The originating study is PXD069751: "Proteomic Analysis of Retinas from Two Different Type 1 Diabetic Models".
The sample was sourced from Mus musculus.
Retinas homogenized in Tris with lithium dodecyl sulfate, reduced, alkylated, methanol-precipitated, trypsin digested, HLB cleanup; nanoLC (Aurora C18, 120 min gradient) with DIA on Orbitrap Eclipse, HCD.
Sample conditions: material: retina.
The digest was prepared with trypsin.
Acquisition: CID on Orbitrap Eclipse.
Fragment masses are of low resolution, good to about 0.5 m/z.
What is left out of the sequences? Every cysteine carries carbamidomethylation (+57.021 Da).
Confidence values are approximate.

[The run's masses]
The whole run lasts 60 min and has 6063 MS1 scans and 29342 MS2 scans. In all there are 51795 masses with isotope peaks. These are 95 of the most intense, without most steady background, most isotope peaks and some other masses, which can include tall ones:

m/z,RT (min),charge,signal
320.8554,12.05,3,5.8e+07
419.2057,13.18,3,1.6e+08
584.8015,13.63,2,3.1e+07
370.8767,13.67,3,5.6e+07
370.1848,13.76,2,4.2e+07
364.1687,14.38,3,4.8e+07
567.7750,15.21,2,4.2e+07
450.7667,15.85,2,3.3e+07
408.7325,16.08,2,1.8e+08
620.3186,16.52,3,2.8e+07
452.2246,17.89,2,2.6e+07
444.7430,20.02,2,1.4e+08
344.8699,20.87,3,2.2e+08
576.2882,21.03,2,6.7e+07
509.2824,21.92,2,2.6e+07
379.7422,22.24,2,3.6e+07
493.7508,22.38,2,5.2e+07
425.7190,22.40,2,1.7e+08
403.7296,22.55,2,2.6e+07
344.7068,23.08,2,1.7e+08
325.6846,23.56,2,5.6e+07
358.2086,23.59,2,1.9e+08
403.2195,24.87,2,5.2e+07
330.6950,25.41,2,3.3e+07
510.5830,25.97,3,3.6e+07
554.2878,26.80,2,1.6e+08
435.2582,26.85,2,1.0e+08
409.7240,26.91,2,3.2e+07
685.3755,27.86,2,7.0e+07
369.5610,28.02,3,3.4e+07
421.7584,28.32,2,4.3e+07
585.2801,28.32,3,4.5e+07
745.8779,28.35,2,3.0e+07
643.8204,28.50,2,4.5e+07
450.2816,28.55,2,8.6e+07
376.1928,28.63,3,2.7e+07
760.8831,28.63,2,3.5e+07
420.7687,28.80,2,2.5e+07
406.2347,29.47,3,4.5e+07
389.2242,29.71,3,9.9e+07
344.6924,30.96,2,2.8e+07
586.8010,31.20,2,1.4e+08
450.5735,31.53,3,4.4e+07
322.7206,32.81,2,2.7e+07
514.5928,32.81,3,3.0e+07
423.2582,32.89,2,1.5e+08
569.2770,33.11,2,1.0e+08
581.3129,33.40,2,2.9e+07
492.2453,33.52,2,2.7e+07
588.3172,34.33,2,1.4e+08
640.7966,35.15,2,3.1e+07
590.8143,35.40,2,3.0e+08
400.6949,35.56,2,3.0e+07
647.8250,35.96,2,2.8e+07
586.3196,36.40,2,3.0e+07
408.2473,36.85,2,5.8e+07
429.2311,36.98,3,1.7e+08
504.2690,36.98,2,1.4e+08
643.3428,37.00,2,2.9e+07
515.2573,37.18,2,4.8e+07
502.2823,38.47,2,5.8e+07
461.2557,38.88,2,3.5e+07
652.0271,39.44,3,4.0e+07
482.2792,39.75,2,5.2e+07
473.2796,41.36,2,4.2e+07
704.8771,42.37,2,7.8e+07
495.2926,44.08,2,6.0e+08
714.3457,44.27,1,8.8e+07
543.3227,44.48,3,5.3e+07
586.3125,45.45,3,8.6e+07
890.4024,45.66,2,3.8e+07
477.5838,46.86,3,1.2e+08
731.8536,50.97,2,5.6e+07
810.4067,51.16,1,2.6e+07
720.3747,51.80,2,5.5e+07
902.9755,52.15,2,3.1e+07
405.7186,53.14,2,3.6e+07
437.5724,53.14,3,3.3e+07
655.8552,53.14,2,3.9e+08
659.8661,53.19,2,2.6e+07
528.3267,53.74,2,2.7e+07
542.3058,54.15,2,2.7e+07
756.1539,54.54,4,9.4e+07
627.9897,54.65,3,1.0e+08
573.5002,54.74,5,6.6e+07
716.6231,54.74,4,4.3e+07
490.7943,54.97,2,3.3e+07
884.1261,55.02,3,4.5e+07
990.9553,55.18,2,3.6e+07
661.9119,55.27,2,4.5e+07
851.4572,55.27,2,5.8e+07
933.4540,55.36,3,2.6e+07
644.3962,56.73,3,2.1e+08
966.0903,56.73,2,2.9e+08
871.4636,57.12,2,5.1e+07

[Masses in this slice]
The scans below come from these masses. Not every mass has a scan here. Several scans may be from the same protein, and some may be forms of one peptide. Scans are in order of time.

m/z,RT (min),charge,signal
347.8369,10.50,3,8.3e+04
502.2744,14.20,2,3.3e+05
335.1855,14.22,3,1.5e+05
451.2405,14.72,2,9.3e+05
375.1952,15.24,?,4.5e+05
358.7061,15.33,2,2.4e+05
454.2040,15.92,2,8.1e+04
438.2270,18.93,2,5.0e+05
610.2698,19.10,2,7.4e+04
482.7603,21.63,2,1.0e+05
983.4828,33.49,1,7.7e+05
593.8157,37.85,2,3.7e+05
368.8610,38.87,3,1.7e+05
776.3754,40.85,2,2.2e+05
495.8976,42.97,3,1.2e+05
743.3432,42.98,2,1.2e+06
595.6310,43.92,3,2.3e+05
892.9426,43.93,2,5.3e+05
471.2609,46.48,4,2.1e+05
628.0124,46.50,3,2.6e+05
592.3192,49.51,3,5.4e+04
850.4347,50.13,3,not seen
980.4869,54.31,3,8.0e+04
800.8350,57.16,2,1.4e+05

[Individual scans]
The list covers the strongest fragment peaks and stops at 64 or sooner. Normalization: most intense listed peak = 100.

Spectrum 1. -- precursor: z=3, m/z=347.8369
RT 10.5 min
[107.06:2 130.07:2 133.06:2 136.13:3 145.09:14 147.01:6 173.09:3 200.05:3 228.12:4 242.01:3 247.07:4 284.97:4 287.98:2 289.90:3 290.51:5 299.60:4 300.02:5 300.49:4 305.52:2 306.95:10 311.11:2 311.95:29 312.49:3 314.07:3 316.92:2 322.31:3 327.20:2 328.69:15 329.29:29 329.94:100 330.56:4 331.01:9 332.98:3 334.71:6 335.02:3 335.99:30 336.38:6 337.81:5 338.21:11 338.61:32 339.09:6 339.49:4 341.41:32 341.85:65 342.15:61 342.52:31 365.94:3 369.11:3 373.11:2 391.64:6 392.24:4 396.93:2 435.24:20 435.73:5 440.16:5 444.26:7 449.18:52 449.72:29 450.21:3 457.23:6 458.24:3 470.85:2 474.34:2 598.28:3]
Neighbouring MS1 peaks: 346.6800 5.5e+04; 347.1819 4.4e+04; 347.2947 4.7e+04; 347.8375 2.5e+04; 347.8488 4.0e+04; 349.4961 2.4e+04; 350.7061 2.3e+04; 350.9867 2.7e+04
Fragment annotation:
y1 +K: 147.01
y4 +PIS: 444.26
y8(2+): 449.18
b2 +GS: 145.09
b6: 598.28
y3-H2O or y9(3+): 329.29
precursor-H2O(3+): 341.85
Potential peptides:
1. GSDNHSPISK - toss-up, 45%
2. something unlisted - toss-up, 55%

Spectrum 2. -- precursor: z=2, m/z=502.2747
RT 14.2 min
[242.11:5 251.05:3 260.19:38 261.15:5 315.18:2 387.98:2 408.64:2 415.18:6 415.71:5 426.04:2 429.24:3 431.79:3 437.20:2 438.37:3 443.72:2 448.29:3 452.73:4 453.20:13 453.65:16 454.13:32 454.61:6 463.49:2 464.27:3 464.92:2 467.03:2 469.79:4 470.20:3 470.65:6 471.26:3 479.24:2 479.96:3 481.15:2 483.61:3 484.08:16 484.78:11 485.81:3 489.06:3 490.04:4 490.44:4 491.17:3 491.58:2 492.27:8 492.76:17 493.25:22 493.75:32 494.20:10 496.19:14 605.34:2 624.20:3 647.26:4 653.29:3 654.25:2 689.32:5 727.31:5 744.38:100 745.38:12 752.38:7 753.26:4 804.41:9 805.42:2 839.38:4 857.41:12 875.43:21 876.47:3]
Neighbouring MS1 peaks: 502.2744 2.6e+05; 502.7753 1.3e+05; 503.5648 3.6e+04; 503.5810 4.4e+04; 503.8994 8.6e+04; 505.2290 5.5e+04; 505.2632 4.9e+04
Fragment annotation:
y2 +IK: 260.19
y6: 689.32
y7 +D: 804.41
y8 +A: 875.43
b3 +KAD: 315.18
b7: 744.38
b8 +I: 857.41
b7-NH3: 727.31
b8-H2O: 839.38
precursor-H2O(2+): 493.75
b7 13C: 745.38
y7 13C: 805.42
y8 13C: 876.47
Potential peptides:
1. KADLNSDIK - very likely, 95%

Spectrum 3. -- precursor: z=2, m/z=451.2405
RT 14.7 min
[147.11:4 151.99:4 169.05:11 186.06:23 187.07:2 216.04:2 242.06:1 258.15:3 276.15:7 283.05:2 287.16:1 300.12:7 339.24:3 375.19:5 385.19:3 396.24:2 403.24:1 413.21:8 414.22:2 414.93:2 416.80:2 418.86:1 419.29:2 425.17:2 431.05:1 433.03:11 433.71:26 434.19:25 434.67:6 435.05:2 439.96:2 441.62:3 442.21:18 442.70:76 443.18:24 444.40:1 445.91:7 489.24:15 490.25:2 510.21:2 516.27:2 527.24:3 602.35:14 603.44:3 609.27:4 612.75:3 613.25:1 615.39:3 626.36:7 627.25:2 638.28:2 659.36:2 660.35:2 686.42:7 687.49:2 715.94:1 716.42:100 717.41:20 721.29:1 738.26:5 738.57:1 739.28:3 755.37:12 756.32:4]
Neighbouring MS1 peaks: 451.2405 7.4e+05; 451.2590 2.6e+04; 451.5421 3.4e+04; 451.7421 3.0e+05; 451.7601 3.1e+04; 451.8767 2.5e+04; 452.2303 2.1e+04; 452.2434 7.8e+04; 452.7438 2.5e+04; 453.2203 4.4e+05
Fragment annotation:
y1 +K: 147.11
y2 +E: 276.15
y3 +V: 375.19
y4 +N: 489.24
y5 +L: 602.35
y6 +N: 716.42
b2 +GQ: 186.06
b3 +N: 300.12
b4 +L: 413.21
b5 +N: 527.24
b6 +V: 626.36
b7 +E: 755.37
y2-H2O: 258.15
b2-NH3: 169.05
b6-NH3: 609.27
b7-NH3: 738.26
a4: 385.19
precursor-H2O(2+): 442.70
precursor-NH3(2+): 443.18
b4 13C: 414.22
y4 13C: 490.25
y5 13C: 603.44
b6 13C: 627.25
y6 13C: 717.41
b7 13C: 756.32
Potential peptides:
1. GQNLNVEK - near certain, 99%

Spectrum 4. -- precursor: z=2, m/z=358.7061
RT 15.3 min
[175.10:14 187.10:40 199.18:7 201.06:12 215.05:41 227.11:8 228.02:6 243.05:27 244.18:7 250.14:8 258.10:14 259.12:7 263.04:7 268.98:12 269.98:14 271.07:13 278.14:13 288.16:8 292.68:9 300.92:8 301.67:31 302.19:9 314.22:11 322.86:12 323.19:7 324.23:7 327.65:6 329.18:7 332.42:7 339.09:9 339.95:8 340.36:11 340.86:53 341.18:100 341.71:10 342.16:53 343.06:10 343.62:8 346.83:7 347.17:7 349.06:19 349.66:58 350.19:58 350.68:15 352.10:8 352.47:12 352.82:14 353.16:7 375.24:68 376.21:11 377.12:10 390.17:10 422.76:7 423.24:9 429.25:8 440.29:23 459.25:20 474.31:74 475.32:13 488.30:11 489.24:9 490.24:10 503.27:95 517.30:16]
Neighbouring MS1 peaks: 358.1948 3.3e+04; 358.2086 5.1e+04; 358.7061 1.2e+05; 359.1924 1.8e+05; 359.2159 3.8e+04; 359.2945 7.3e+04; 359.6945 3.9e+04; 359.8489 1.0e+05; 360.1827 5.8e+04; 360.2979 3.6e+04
Fragment annotation:
y1 +R: 175.10
y2 +L: 288.16
y3 +S: 375.24
y4 +V: 474.31
y5(2+) +Q: 301.67
b3 +GGQ: 243.05
b5 +VS: 429.25
b4-H2O: 324.23
a3: 215.05
precursor-H2O(2+): 349.66
y3 13C: 376.21
y4 13C: 475.32
Potential peptides:
1. GGQVSLR - near certain, 98%

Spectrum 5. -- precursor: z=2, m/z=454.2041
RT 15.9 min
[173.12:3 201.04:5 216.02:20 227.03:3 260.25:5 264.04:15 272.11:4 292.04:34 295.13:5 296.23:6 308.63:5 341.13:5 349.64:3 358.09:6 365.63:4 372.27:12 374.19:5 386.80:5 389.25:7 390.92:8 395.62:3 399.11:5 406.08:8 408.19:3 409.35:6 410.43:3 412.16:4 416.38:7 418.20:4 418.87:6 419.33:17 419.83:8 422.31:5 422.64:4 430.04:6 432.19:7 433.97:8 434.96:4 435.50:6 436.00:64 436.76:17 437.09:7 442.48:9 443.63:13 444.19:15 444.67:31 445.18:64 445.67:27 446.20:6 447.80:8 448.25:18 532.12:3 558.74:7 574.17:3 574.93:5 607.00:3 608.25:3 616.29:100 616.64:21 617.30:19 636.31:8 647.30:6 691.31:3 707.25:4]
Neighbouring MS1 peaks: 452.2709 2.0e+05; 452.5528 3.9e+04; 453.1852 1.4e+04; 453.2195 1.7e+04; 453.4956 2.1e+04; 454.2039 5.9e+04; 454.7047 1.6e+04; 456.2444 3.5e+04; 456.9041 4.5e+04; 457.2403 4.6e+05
Fragment annotation:
y6: 616.29
b2 +CM: 292.04
b3 +P: 389.25
y2-H2O: 216.02
y4-H2O: 444.19
a2: 264.04
precursor-H2O(2+): 445.18
Potential peptides:
1. CMPGEVSK - very likely, 95%

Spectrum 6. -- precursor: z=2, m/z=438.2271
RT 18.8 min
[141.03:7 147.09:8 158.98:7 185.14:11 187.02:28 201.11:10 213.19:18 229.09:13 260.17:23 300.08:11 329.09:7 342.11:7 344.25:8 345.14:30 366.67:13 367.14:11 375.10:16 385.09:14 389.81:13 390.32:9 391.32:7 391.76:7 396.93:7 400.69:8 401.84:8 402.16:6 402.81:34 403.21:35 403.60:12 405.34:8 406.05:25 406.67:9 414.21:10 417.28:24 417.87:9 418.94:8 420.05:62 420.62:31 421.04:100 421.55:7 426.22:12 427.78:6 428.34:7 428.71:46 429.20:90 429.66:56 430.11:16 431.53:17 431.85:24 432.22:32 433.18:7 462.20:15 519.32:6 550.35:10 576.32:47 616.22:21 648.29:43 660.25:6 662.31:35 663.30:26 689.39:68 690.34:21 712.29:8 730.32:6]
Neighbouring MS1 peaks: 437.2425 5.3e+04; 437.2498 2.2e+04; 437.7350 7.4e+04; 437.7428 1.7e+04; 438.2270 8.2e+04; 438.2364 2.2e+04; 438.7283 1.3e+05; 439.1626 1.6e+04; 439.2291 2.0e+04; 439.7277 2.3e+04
Relative to scan 2, the neutral mass is about 128.10 Da lighter. Shared peaks include that scan's y2 and y6. Moved by the same mass: that scan's b3 to 187.02 (b2 here), b7 to 616.22 (b6 here).
Fragment annotation:
y1 +K: 147.09
y2 +I: 260.17
y3 +D: 375.10
y4 +S: 462.20
y5 +N: 576.32
y6 +L: 689.39
y6(2+): 345.14
y7(2+) +D: 403.21
b2 +AD: 187.02
b3 +L: 300.08
b4 +N: 414.21
b6 +SD: 616.22
b7-NH3: 712.29
a2: 158.98
precursor-H2O(2+): 429.20
y6 13C: 690.34
Potential peptides:
1. ADLNSDIK - near certain, 99%

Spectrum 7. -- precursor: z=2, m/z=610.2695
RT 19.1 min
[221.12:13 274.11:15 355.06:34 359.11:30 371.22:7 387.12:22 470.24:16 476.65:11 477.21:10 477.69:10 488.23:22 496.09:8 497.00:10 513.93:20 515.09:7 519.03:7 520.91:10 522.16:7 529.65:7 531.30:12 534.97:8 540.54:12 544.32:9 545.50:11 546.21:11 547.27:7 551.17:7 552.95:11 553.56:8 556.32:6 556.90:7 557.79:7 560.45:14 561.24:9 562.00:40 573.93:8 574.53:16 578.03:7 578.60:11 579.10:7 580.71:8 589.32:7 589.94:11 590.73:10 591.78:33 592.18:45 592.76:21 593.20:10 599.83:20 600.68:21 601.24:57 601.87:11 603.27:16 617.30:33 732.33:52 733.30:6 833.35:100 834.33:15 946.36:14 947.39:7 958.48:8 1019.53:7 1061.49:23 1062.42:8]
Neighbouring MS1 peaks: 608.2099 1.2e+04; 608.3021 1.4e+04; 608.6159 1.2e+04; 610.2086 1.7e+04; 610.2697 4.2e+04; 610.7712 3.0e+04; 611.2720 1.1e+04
Fragment annotation:
y5: 617.30
y6 +D: 732.33
y7 +T: 833.35
y8 +I: 946.36
y9 +D: 1061.49
y9(2+): 531.30
b3 +ASD: 274.11
b4 +I: 387.12
b5 +T: 488.23
b6 +D: 603.27
b9 +PEE: 958.48
b5-H2O: 470.24
a4: 359.11
precursor-H2O(2+): 601.24
y6 13C: 733.30
y7 13C: 834.33
y8 13C: 947.39
y9 13C: 1062.42
Potential peptides:
1. ASDITDPEEDK - near certain, 99%

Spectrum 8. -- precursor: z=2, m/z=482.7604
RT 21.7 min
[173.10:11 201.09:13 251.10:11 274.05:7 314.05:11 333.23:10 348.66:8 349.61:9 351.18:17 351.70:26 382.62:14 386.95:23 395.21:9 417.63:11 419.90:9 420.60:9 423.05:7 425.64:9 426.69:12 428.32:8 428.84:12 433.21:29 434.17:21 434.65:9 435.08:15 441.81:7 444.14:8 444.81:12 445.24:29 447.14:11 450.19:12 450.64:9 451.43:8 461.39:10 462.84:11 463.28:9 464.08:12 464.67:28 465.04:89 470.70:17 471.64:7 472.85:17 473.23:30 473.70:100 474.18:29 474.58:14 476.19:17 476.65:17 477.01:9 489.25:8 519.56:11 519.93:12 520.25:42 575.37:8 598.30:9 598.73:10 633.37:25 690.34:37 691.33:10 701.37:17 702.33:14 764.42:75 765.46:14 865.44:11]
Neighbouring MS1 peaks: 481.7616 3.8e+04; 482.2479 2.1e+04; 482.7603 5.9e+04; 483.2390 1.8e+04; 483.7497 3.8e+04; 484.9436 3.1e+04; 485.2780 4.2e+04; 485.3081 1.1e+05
Fragment annotation:
y4: 433.21
y5 +S: 520.25
y6 +L: 633.37
y7 +M: 764.42
y8 +T: 865.44
b2 +VT: 201.09
b4 +ML: 445.24
b7 +SAS: 690.34
b3-H2O: 314.05
a2: 173.10
precursor-H2O(2+): 473.70
b7 13C: 691.33
y7 13C: 765.46
Potential peptides:
1. VTMLSASQK - near certain, 99%

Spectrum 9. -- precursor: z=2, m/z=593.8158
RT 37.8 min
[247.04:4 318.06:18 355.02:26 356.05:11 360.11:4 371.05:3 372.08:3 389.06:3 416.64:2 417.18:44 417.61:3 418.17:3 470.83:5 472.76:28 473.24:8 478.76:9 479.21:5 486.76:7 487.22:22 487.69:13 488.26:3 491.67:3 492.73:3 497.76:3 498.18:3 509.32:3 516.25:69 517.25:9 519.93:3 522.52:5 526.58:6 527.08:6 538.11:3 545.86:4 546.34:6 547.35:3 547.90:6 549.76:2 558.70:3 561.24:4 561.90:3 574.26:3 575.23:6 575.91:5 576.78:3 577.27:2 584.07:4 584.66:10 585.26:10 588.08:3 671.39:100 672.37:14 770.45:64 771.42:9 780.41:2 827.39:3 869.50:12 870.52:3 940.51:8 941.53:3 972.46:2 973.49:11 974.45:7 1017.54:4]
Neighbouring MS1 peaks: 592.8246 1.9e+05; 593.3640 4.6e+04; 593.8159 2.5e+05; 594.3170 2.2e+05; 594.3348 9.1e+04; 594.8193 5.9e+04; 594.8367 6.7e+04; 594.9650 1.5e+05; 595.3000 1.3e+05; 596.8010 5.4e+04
Fragment annotation:
y3 +ANR: 360.11
y5 +IT: 574.26
y6 +P: 671.39
y7 +V: 770.45
y8 +V: 869.50
y9 +A: 940.51
b2 +DM: 247.04
b3 +A: 318.06
b4 +V: 417.18
b5 +V: 516.25
b8 +PIT: 827.39
b5-H2O: 498.18
precursor-H2O(2+): 584.66
b5 13C: 517.25
y6 13C: 672.37
y7 13C: 771.42
y9 13C: 941.53
Potential peptides:
1. DMAVVPITANR - near certain, 99%

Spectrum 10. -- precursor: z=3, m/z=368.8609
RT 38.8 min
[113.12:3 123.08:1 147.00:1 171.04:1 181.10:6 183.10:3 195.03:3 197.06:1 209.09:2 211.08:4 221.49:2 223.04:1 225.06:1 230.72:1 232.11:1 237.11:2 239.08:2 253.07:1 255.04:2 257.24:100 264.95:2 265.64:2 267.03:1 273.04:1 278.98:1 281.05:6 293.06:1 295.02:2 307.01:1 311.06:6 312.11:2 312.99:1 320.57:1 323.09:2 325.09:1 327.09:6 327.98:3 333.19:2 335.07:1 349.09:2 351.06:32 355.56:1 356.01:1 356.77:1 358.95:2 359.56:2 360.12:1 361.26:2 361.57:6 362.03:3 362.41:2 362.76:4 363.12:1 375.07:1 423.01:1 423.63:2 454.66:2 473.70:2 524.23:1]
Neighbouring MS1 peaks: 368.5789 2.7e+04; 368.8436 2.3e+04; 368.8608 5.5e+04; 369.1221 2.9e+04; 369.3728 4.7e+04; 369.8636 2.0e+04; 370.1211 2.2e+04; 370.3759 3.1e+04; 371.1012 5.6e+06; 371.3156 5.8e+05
Fragment annotation:
b4(2+): 257.24
a2: 209.09
Potential peptides:
1. VHFESGSTLK - very likely, 95%

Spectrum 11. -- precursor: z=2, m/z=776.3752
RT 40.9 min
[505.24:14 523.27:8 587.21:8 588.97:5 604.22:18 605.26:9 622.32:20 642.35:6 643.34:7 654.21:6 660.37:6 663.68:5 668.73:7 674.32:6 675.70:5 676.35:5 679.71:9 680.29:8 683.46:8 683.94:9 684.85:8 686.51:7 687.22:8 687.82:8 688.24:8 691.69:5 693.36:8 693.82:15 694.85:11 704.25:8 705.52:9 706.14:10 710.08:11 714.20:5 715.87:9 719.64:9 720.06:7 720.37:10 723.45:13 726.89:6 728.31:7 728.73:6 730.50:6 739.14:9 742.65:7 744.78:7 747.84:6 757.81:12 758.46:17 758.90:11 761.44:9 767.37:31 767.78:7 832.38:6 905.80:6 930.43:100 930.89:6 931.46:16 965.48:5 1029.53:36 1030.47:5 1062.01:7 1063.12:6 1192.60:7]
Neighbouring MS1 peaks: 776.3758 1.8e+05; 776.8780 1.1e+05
Fragment annotation:
y7: 720.37
y9 +PL: 930.43
y10 +V: 1029.53
y11 +Y: 1192.60
b5: 523.27
b6 +V: 622.32
b8 +PL: 832.38
b14(2+): 693.82
b5-H2O: 505.24
b6-H2O: 604.22
precursor-H2O(2+): 767.37
y10 13C: 1030.47
Potential peptides:
1. GSQSYVPLAHASSTF - near certain, 99%

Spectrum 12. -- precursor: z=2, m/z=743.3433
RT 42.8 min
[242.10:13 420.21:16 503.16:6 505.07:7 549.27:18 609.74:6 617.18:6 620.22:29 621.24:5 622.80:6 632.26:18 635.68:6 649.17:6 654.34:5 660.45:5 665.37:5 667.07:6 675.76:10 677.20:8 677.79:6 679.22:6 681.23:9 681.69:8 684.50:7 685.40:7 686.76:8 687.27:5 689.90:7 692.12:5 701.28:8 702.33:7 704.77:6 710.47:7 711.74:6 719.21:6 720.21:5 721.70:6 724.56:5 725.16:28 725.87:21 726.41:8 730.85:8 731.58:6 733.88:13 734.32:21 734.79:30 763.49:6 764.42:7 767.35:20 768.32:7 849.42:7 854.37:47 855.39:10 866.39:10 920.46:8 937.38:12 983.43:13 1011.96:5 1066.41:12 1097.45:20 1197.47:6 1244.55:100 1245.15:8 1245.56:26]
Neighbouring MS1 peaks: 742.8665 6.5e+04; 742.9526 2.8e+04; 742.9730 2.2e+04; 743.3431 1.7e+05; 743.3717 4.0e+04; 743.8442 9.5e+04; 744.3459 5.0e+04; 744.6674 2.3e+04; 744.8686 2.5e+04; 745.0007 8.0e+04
Fragment annotation:
y3 +MNR: 420.21
y4 +E: 549.27
y5 +A: 620.22
y6 +F: 767.35
y7 +S: 854.37
y8 +E: 983.43
y9 +N: 1097.45
y10 +F: 1244.55
y10(2+): 622.80
y11(2+) +Q: 686.76
b2 +IQ: 242.10
b4 +FN: 503.16
b5 +E: 632.26
b6 +S: 719.21
b7 +F: 866.39
b8 +A: 937.38
b9 +E: 1066.41
b10 +M: 1197.47
b6-H2O: 701.28
b7-NH3: 849.42
b8-NH3: 920.46
precursor-H2O(2+): 734.79
y5 13C: 621.24
y6 13C: 768.32
y7 13C: 855.39
Potential peptides:
1. IQFNESFAEMNR - near certain, 99%

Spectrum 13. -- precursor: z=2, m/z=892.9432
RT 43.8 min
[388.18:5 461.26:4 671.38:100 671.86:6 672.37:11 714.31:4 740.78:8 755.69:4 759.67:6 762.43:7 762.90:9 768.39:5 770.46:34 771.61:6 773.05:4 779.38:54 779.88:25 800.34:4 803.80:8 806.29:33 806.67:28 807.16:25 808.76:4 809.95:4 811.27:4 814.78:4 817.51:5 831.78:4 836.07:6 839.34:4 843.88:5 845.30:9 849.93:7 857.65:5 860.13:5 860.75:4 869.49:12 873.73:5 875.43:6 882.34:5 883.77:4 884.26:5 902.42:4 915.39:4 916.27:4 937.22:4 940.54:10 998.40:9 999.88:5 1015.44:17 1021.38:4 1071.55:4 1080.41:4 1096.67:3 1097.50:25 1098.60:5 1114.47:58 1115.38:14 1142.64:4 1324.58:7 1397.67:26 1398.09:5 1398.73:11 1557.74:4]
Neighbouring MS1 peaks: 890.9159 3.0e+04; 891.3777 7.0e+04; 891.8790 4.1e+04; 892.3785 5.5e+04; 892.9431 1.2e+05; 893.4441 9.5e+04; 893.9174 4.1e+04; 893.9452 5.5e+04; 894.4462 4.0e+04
Against scan 9, this peptide measures about 598.25 Da heavier. Shared peaks include that scan's y6, y7, y8 and y9. Moved by the same mass: scan 9's b2 to 845.30 (b7 here), b3 to 916.27 (b8 here), b4 to 1015.44 (b9 here), b5 to 1114.47 (b10 here).
Fragment annotation:
y4: 461.26
y6 +PI: 671.38
y7 +V: 770.46
y8 +V: 869.49
y9 +A: 940.54
y10 +M: 1071.55
y13 +PND: 1397.67
y14 +C: 1557.74
y14(2+): 779.38
y15(2+) +I: 836.07
b3 +NIC: 388.18
b6 +PND: 714.31
b7 +M: 845.30
b8 +A: 916.27
b9 +V: 1015.44
b10 +V: 1114.47
b12 +PI: 1324.58
b9-NH3: 998.40
b10-NH3: 1097.50
y7 13C: 771.61
b10-NH3 13C: 1098.60
b10 13C: 1115.38
Potential peptides:
1. NICPNDMAVVPITANR - near certain, 99%

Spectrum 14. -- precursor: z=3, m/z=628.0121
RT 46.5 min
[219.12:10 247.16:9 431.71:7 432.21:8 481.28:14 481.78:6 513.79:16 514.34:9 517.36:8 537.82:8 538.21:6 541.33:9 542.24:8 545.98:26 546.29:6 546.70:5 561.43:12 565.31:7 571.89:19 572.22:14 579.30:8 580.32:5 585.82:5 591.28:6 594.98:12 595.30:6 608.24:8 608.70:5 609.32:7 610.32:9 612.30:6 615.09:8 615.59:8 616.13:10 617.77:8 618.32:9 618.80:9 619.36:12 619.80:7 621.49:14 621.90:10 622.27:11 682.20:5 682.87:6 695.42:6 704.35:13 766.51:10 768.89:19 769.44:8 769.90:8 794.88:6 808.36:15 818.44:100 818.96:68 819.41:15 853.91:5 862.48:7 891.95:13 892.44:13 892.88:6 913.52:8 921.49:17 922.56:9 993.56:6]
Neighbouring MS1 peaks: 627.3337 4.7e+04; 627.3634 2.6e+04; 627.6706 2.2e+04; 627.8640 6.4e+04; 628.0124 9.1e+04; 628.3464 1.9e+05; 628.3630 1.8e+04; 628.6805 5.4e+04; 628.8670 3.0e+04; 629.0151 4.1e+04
Fragment annotation:
y5: 565.31
y7 +EN: 808.36
y8 +L: 921.49
y12(2+): 704.35
y13(2+) +E: 768.89
y14(2+) +V: 818.44
y15(2+) +F: 891.95
b2 +VF: 247.16
b5 +VEH: 612.30
b7 +IH: 862.48
b7(2+): 431.71
b8(2+) +V: 481.28
b9(2+) +L: 537.82
b14(2+): 794.88
a2: 219.12
y10(2+) or b15(3+): 579.30
y8 13C: 922.56
Potential peptides:
1. VFVEHIHVLENSLAFK - near certain, 99%

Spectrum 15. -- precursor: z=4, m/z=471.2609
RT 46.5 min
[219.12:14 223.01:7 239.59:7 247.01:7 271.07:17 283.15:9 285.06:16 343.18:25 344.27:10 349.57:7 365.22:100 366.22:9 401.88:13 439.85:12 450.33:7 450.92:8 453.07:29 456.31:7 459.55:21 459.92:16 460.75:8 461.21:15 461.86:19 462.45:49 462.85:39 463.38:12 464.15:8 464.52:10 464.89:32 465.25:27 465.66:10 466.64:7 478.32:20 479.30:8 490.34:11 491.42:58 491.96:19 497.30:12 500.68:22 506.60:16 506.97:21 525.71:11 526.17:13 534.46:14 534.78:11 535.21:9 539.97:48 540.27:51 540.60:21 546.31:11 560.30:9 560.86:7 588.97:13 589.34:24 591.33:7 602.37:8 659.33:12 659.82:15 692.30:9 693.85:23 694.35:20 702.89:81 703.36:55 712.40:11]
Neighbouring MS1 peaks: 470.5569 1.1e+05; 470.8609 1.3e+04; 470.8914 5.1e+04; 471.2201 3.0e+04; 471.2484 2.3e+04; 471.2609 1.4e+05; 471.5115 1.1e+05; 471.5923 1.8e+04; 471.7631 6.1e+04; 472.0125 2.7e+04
Fragment annotation:
y3 +AFK: 365.22
y4 +L: 478.32
y4(2+): 239.59
b2 +VF: 247.01
b10(2+): 602.37
b11(2+) +N: 659.33
b12(2+) +S: 702.89
a2: 219.12
y8(2+) or y4-NH3: 461.21
y3 13C: 366.22
y4 13C: 479.30
Potential peptides:
1. VFVEHIHVLENSLAFK - very likely, 90%

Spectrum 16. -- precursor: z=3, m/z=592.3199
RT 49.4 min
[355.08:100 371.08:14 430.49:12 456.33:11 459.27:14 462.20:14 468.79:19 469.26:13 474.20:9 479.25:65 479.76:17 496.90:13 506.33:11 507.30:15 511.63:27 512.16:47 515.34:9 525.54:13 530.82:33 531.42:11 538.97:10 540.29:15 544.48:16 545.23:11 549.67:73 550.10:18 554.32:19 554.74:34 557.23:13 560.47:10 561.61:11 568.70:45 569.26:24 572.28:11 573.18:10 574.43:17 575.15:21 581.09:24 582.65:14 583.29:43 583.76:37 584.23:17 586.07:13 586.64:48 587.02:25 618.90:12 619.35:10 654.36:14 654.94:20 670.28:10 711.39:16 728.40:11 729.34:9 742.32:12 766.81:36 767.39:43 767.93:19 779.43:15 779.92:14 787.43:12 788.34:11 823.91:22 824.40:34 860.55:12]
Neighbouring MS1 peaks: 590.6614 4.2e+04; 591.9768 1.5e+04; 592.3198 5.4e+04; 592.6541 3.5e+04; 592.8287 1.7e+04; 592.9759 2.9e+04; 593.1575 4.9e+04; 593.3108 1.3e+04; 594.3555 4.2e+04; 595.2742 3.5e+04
Fragment annotation:
y9(2+): 554.74
y10(2+) +E: 618.90
y11(2+) +A: 654.36
y13(2+) +PQ: 767.39
y14(3+) +G: 530.82
y15(2+) +G: 824.40
y15(3+): 549.67
y16(3+) +G: 568.70
precursor-H2O(3+): 586.64
Potential peptides:
1. AGGGPQAEDLLLEVHLR - very likely, 90%

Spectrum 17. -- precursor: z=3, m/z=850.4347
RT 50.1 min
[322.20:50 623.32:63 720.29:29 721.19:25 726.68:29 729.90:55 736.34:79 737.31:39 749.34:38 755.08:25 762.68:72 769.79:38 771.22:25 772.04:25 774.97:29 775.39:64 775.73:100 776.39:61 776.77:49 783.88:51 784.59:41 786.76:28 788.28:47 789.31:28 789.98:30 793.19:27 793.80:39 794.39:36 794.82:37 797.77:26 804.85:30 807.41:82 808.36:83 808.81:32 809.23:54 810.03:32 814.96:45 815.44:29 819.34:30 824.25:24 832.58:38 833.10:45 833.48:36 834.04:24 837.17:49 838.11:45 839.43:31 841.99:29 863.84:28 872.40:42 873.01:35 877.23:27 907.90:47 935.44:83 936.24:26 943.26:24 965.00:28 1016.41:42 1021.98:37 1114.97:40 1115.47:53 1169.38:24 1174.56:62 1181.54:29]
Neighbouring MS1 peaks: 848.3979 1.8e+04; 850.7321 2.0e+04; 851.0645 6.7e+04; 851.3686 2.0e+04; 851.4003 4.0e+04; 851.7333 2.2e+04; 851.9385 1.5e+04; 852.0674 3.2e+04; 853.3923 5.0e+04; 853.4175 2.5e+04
Fragment annotation:
y4: 623.32
y5 +L: 736.34
y13(2+): 807.41
y14(2+) +I: 863.84
y20(2+): 1174.56
b9: 935.44
y5 13C: 737.31
Potential peptides:
1. VTAVHKAN(+0.98)IM(+15.99)KLGDGLFLQCCR at M+1 - toss-up, 40%
2. something unlisted - toss-up, 60%

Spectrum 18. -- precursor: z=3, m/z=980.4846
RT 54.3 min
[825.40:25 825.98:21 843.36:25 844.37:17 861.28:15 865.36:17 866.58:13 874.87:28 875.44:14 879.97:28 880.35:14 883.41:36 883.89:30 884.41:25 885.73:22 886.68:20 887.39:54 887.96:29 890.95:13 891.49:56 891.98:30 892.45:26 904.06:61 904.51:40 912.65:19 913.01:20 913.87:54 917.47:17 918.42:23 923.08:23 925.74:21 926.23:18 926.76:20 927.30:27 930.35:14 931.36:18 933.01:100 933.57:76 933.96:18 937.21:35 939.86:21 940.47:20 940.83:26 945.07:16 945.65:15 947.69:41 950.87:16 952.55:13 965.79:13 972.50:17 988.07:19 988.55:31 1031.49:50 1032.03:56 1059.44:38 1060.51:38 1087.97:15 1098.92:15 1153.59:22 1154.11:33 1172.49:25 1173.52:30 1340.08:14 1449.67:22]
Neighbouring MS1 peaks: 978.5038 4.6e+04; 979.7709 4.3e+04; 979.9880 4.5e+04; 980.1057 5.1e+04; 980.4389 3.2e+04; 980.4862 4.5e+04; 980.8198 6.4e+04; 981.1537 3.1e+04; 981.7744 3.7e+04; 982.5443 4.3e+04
Fragment annotation:
y16(2+): 825.40
y18(2+) +EV: 939.86
y19(2+) +P: 988.07
y20(2+) +S: 1032.03
y22(2+) +ML: 1153.59
b11-H2O: 1172.49
Potential peptides:
1. GSMNNEMLSPEVGPVRDPLADGVEVLGR at M+1 - likely, 75%
2. something unlisted - long shot, 25%

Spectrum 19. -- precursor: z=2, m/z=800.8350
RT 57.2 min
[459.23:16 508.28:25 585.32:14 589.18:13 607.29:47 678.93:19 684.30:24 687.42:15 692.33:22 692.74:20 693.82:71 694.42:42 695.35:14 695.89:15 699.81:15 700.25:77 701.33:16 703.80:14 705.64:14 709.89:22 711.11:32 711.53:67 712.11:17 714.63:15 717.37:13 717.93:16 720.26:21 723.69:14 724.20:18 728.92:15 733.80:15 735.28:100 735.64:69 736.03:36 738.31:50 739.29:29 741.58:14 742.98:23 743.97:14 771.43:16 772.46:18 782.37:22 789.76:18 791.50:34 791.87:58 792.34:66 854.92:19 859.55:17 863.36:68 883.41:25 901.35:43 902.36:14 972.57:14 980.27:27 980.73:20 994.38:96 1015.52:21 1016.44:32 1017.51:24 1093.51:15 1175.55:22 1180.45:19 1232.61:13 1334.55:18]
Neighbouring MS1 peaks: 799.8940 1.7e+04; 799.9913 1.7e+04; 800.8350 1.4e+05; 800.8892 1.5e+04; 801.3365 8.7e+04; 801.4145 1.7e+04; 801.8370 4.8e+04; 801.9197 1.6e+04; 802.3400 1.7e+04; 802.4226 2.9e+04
Fragment annotation:
y5: 585.32
y6 +D: 700.25
y7 +Y: 863.36
y8 +M: 994.38
y9 +V: 1093.51
y10 +S: 1180.45
b5: 508.28
b6 +V: 607.29
b7 +M: 738.31
b8 +Y: 901.35
b9 +D: 1016.44
b12 +GFN: 1334.55
b6-H2O: 589.18
b7-H2O: 720.26
b8-H2O: 883.41
precursor-H2O(2+): 791.87
y6 13C: 701.33
b7 13C: 739.29
b8 13C: 902.36
b9 13C: 1017.51
Potential peptides:
1. AGEYSVMYDGFNTF - near certain, 99%

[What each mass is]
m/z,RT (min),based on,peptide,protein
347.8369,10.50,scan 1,GSDNHSPISK (only a guess),"Cntn1, if the peptide is right"
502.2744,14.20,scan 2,KADLNSDIK,Mup4
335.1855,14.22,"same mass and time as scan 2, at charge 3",KADLNSDIK,Mup4
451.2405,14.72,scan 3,GQNLNVEK,Mup4 (or a close relative)
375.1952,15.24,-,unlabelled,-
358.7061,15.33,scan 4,GGQVSLR,Pmel
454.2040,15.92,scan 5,CMPGEVSK,Nid1
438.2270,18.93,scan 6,ADLNSDIK,Mup4
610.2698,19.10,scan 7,ASDITDPEEDK,Sag
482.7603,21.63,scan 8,VTMLSASQK,Cox4i1
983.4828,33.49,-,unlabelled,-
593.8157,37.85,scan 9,DMAVVPITANR,Pip
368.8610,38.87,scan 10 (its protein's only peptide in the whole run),VHFESGSTLK,Uchl4 (rests on one peptide)
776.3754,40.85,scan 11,GSQSYVPLAHASSTF,Pmel
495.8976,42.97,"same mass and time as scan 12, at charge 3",IQFNESFAEMNR,Cox4i1
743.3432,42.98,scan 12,IQFNESFAEMNR,Cox4i1
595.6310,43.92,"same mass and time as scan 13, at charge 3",NICPNDMAVVPITANR,Pip
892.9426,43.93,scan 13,NICPNDMAVVPITANR,Pip
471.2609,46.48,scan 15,VFVEHIHVLENSLAFK,Mup4
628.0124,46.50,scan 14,VFVEHIHVLENSLAFK,Mup4
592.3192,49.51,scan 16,AGGGPQAEDLLLEVHLR,Bbs9
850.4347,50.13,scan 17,VTAVHKAN(+0.98)IM(+15.99)KLGDGLFLQCCR at M+1 (only a guess),"Idh3g, if the peptide is right"
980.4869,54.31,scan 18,GSMNNEMLSPEVGPVRDPLADGVEVLGR at M+1 (uncertain),"Pitpnm1, if the peptide is right"
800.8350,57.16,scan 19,AGEYSVMYDGFNTF,Mup4

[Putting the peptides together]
- Scans 2, 3, 6, 14, 15 and 19: 5 peptides of Major urinary protein 4 (Mup4, P11590). These scans cover residues 23-30, 56-71, 93-106 and 139-147 of its 178 residues. 1 of the peptides could also come from a close relative.
- Scans 4 and 11: 2 peptides of Melanocyte protein PMEL (Pmel, Q60696). These scans cover residues 62-68 and 192-206 of its 626 residues.
- Scans 8 and 12: 2 peptides of Cytochrome c oxidase subunit 4 isoform 1, mitochondrial (Cox4i1, P19783). These scans cover residues 52-60 and 84-95 of its 169 residues.
- Scans 9 and 13: 2 peptides of Prolactin-inducible protein homolog (Pip, P02816). These scans cover residues 121-136 of its 146 residues.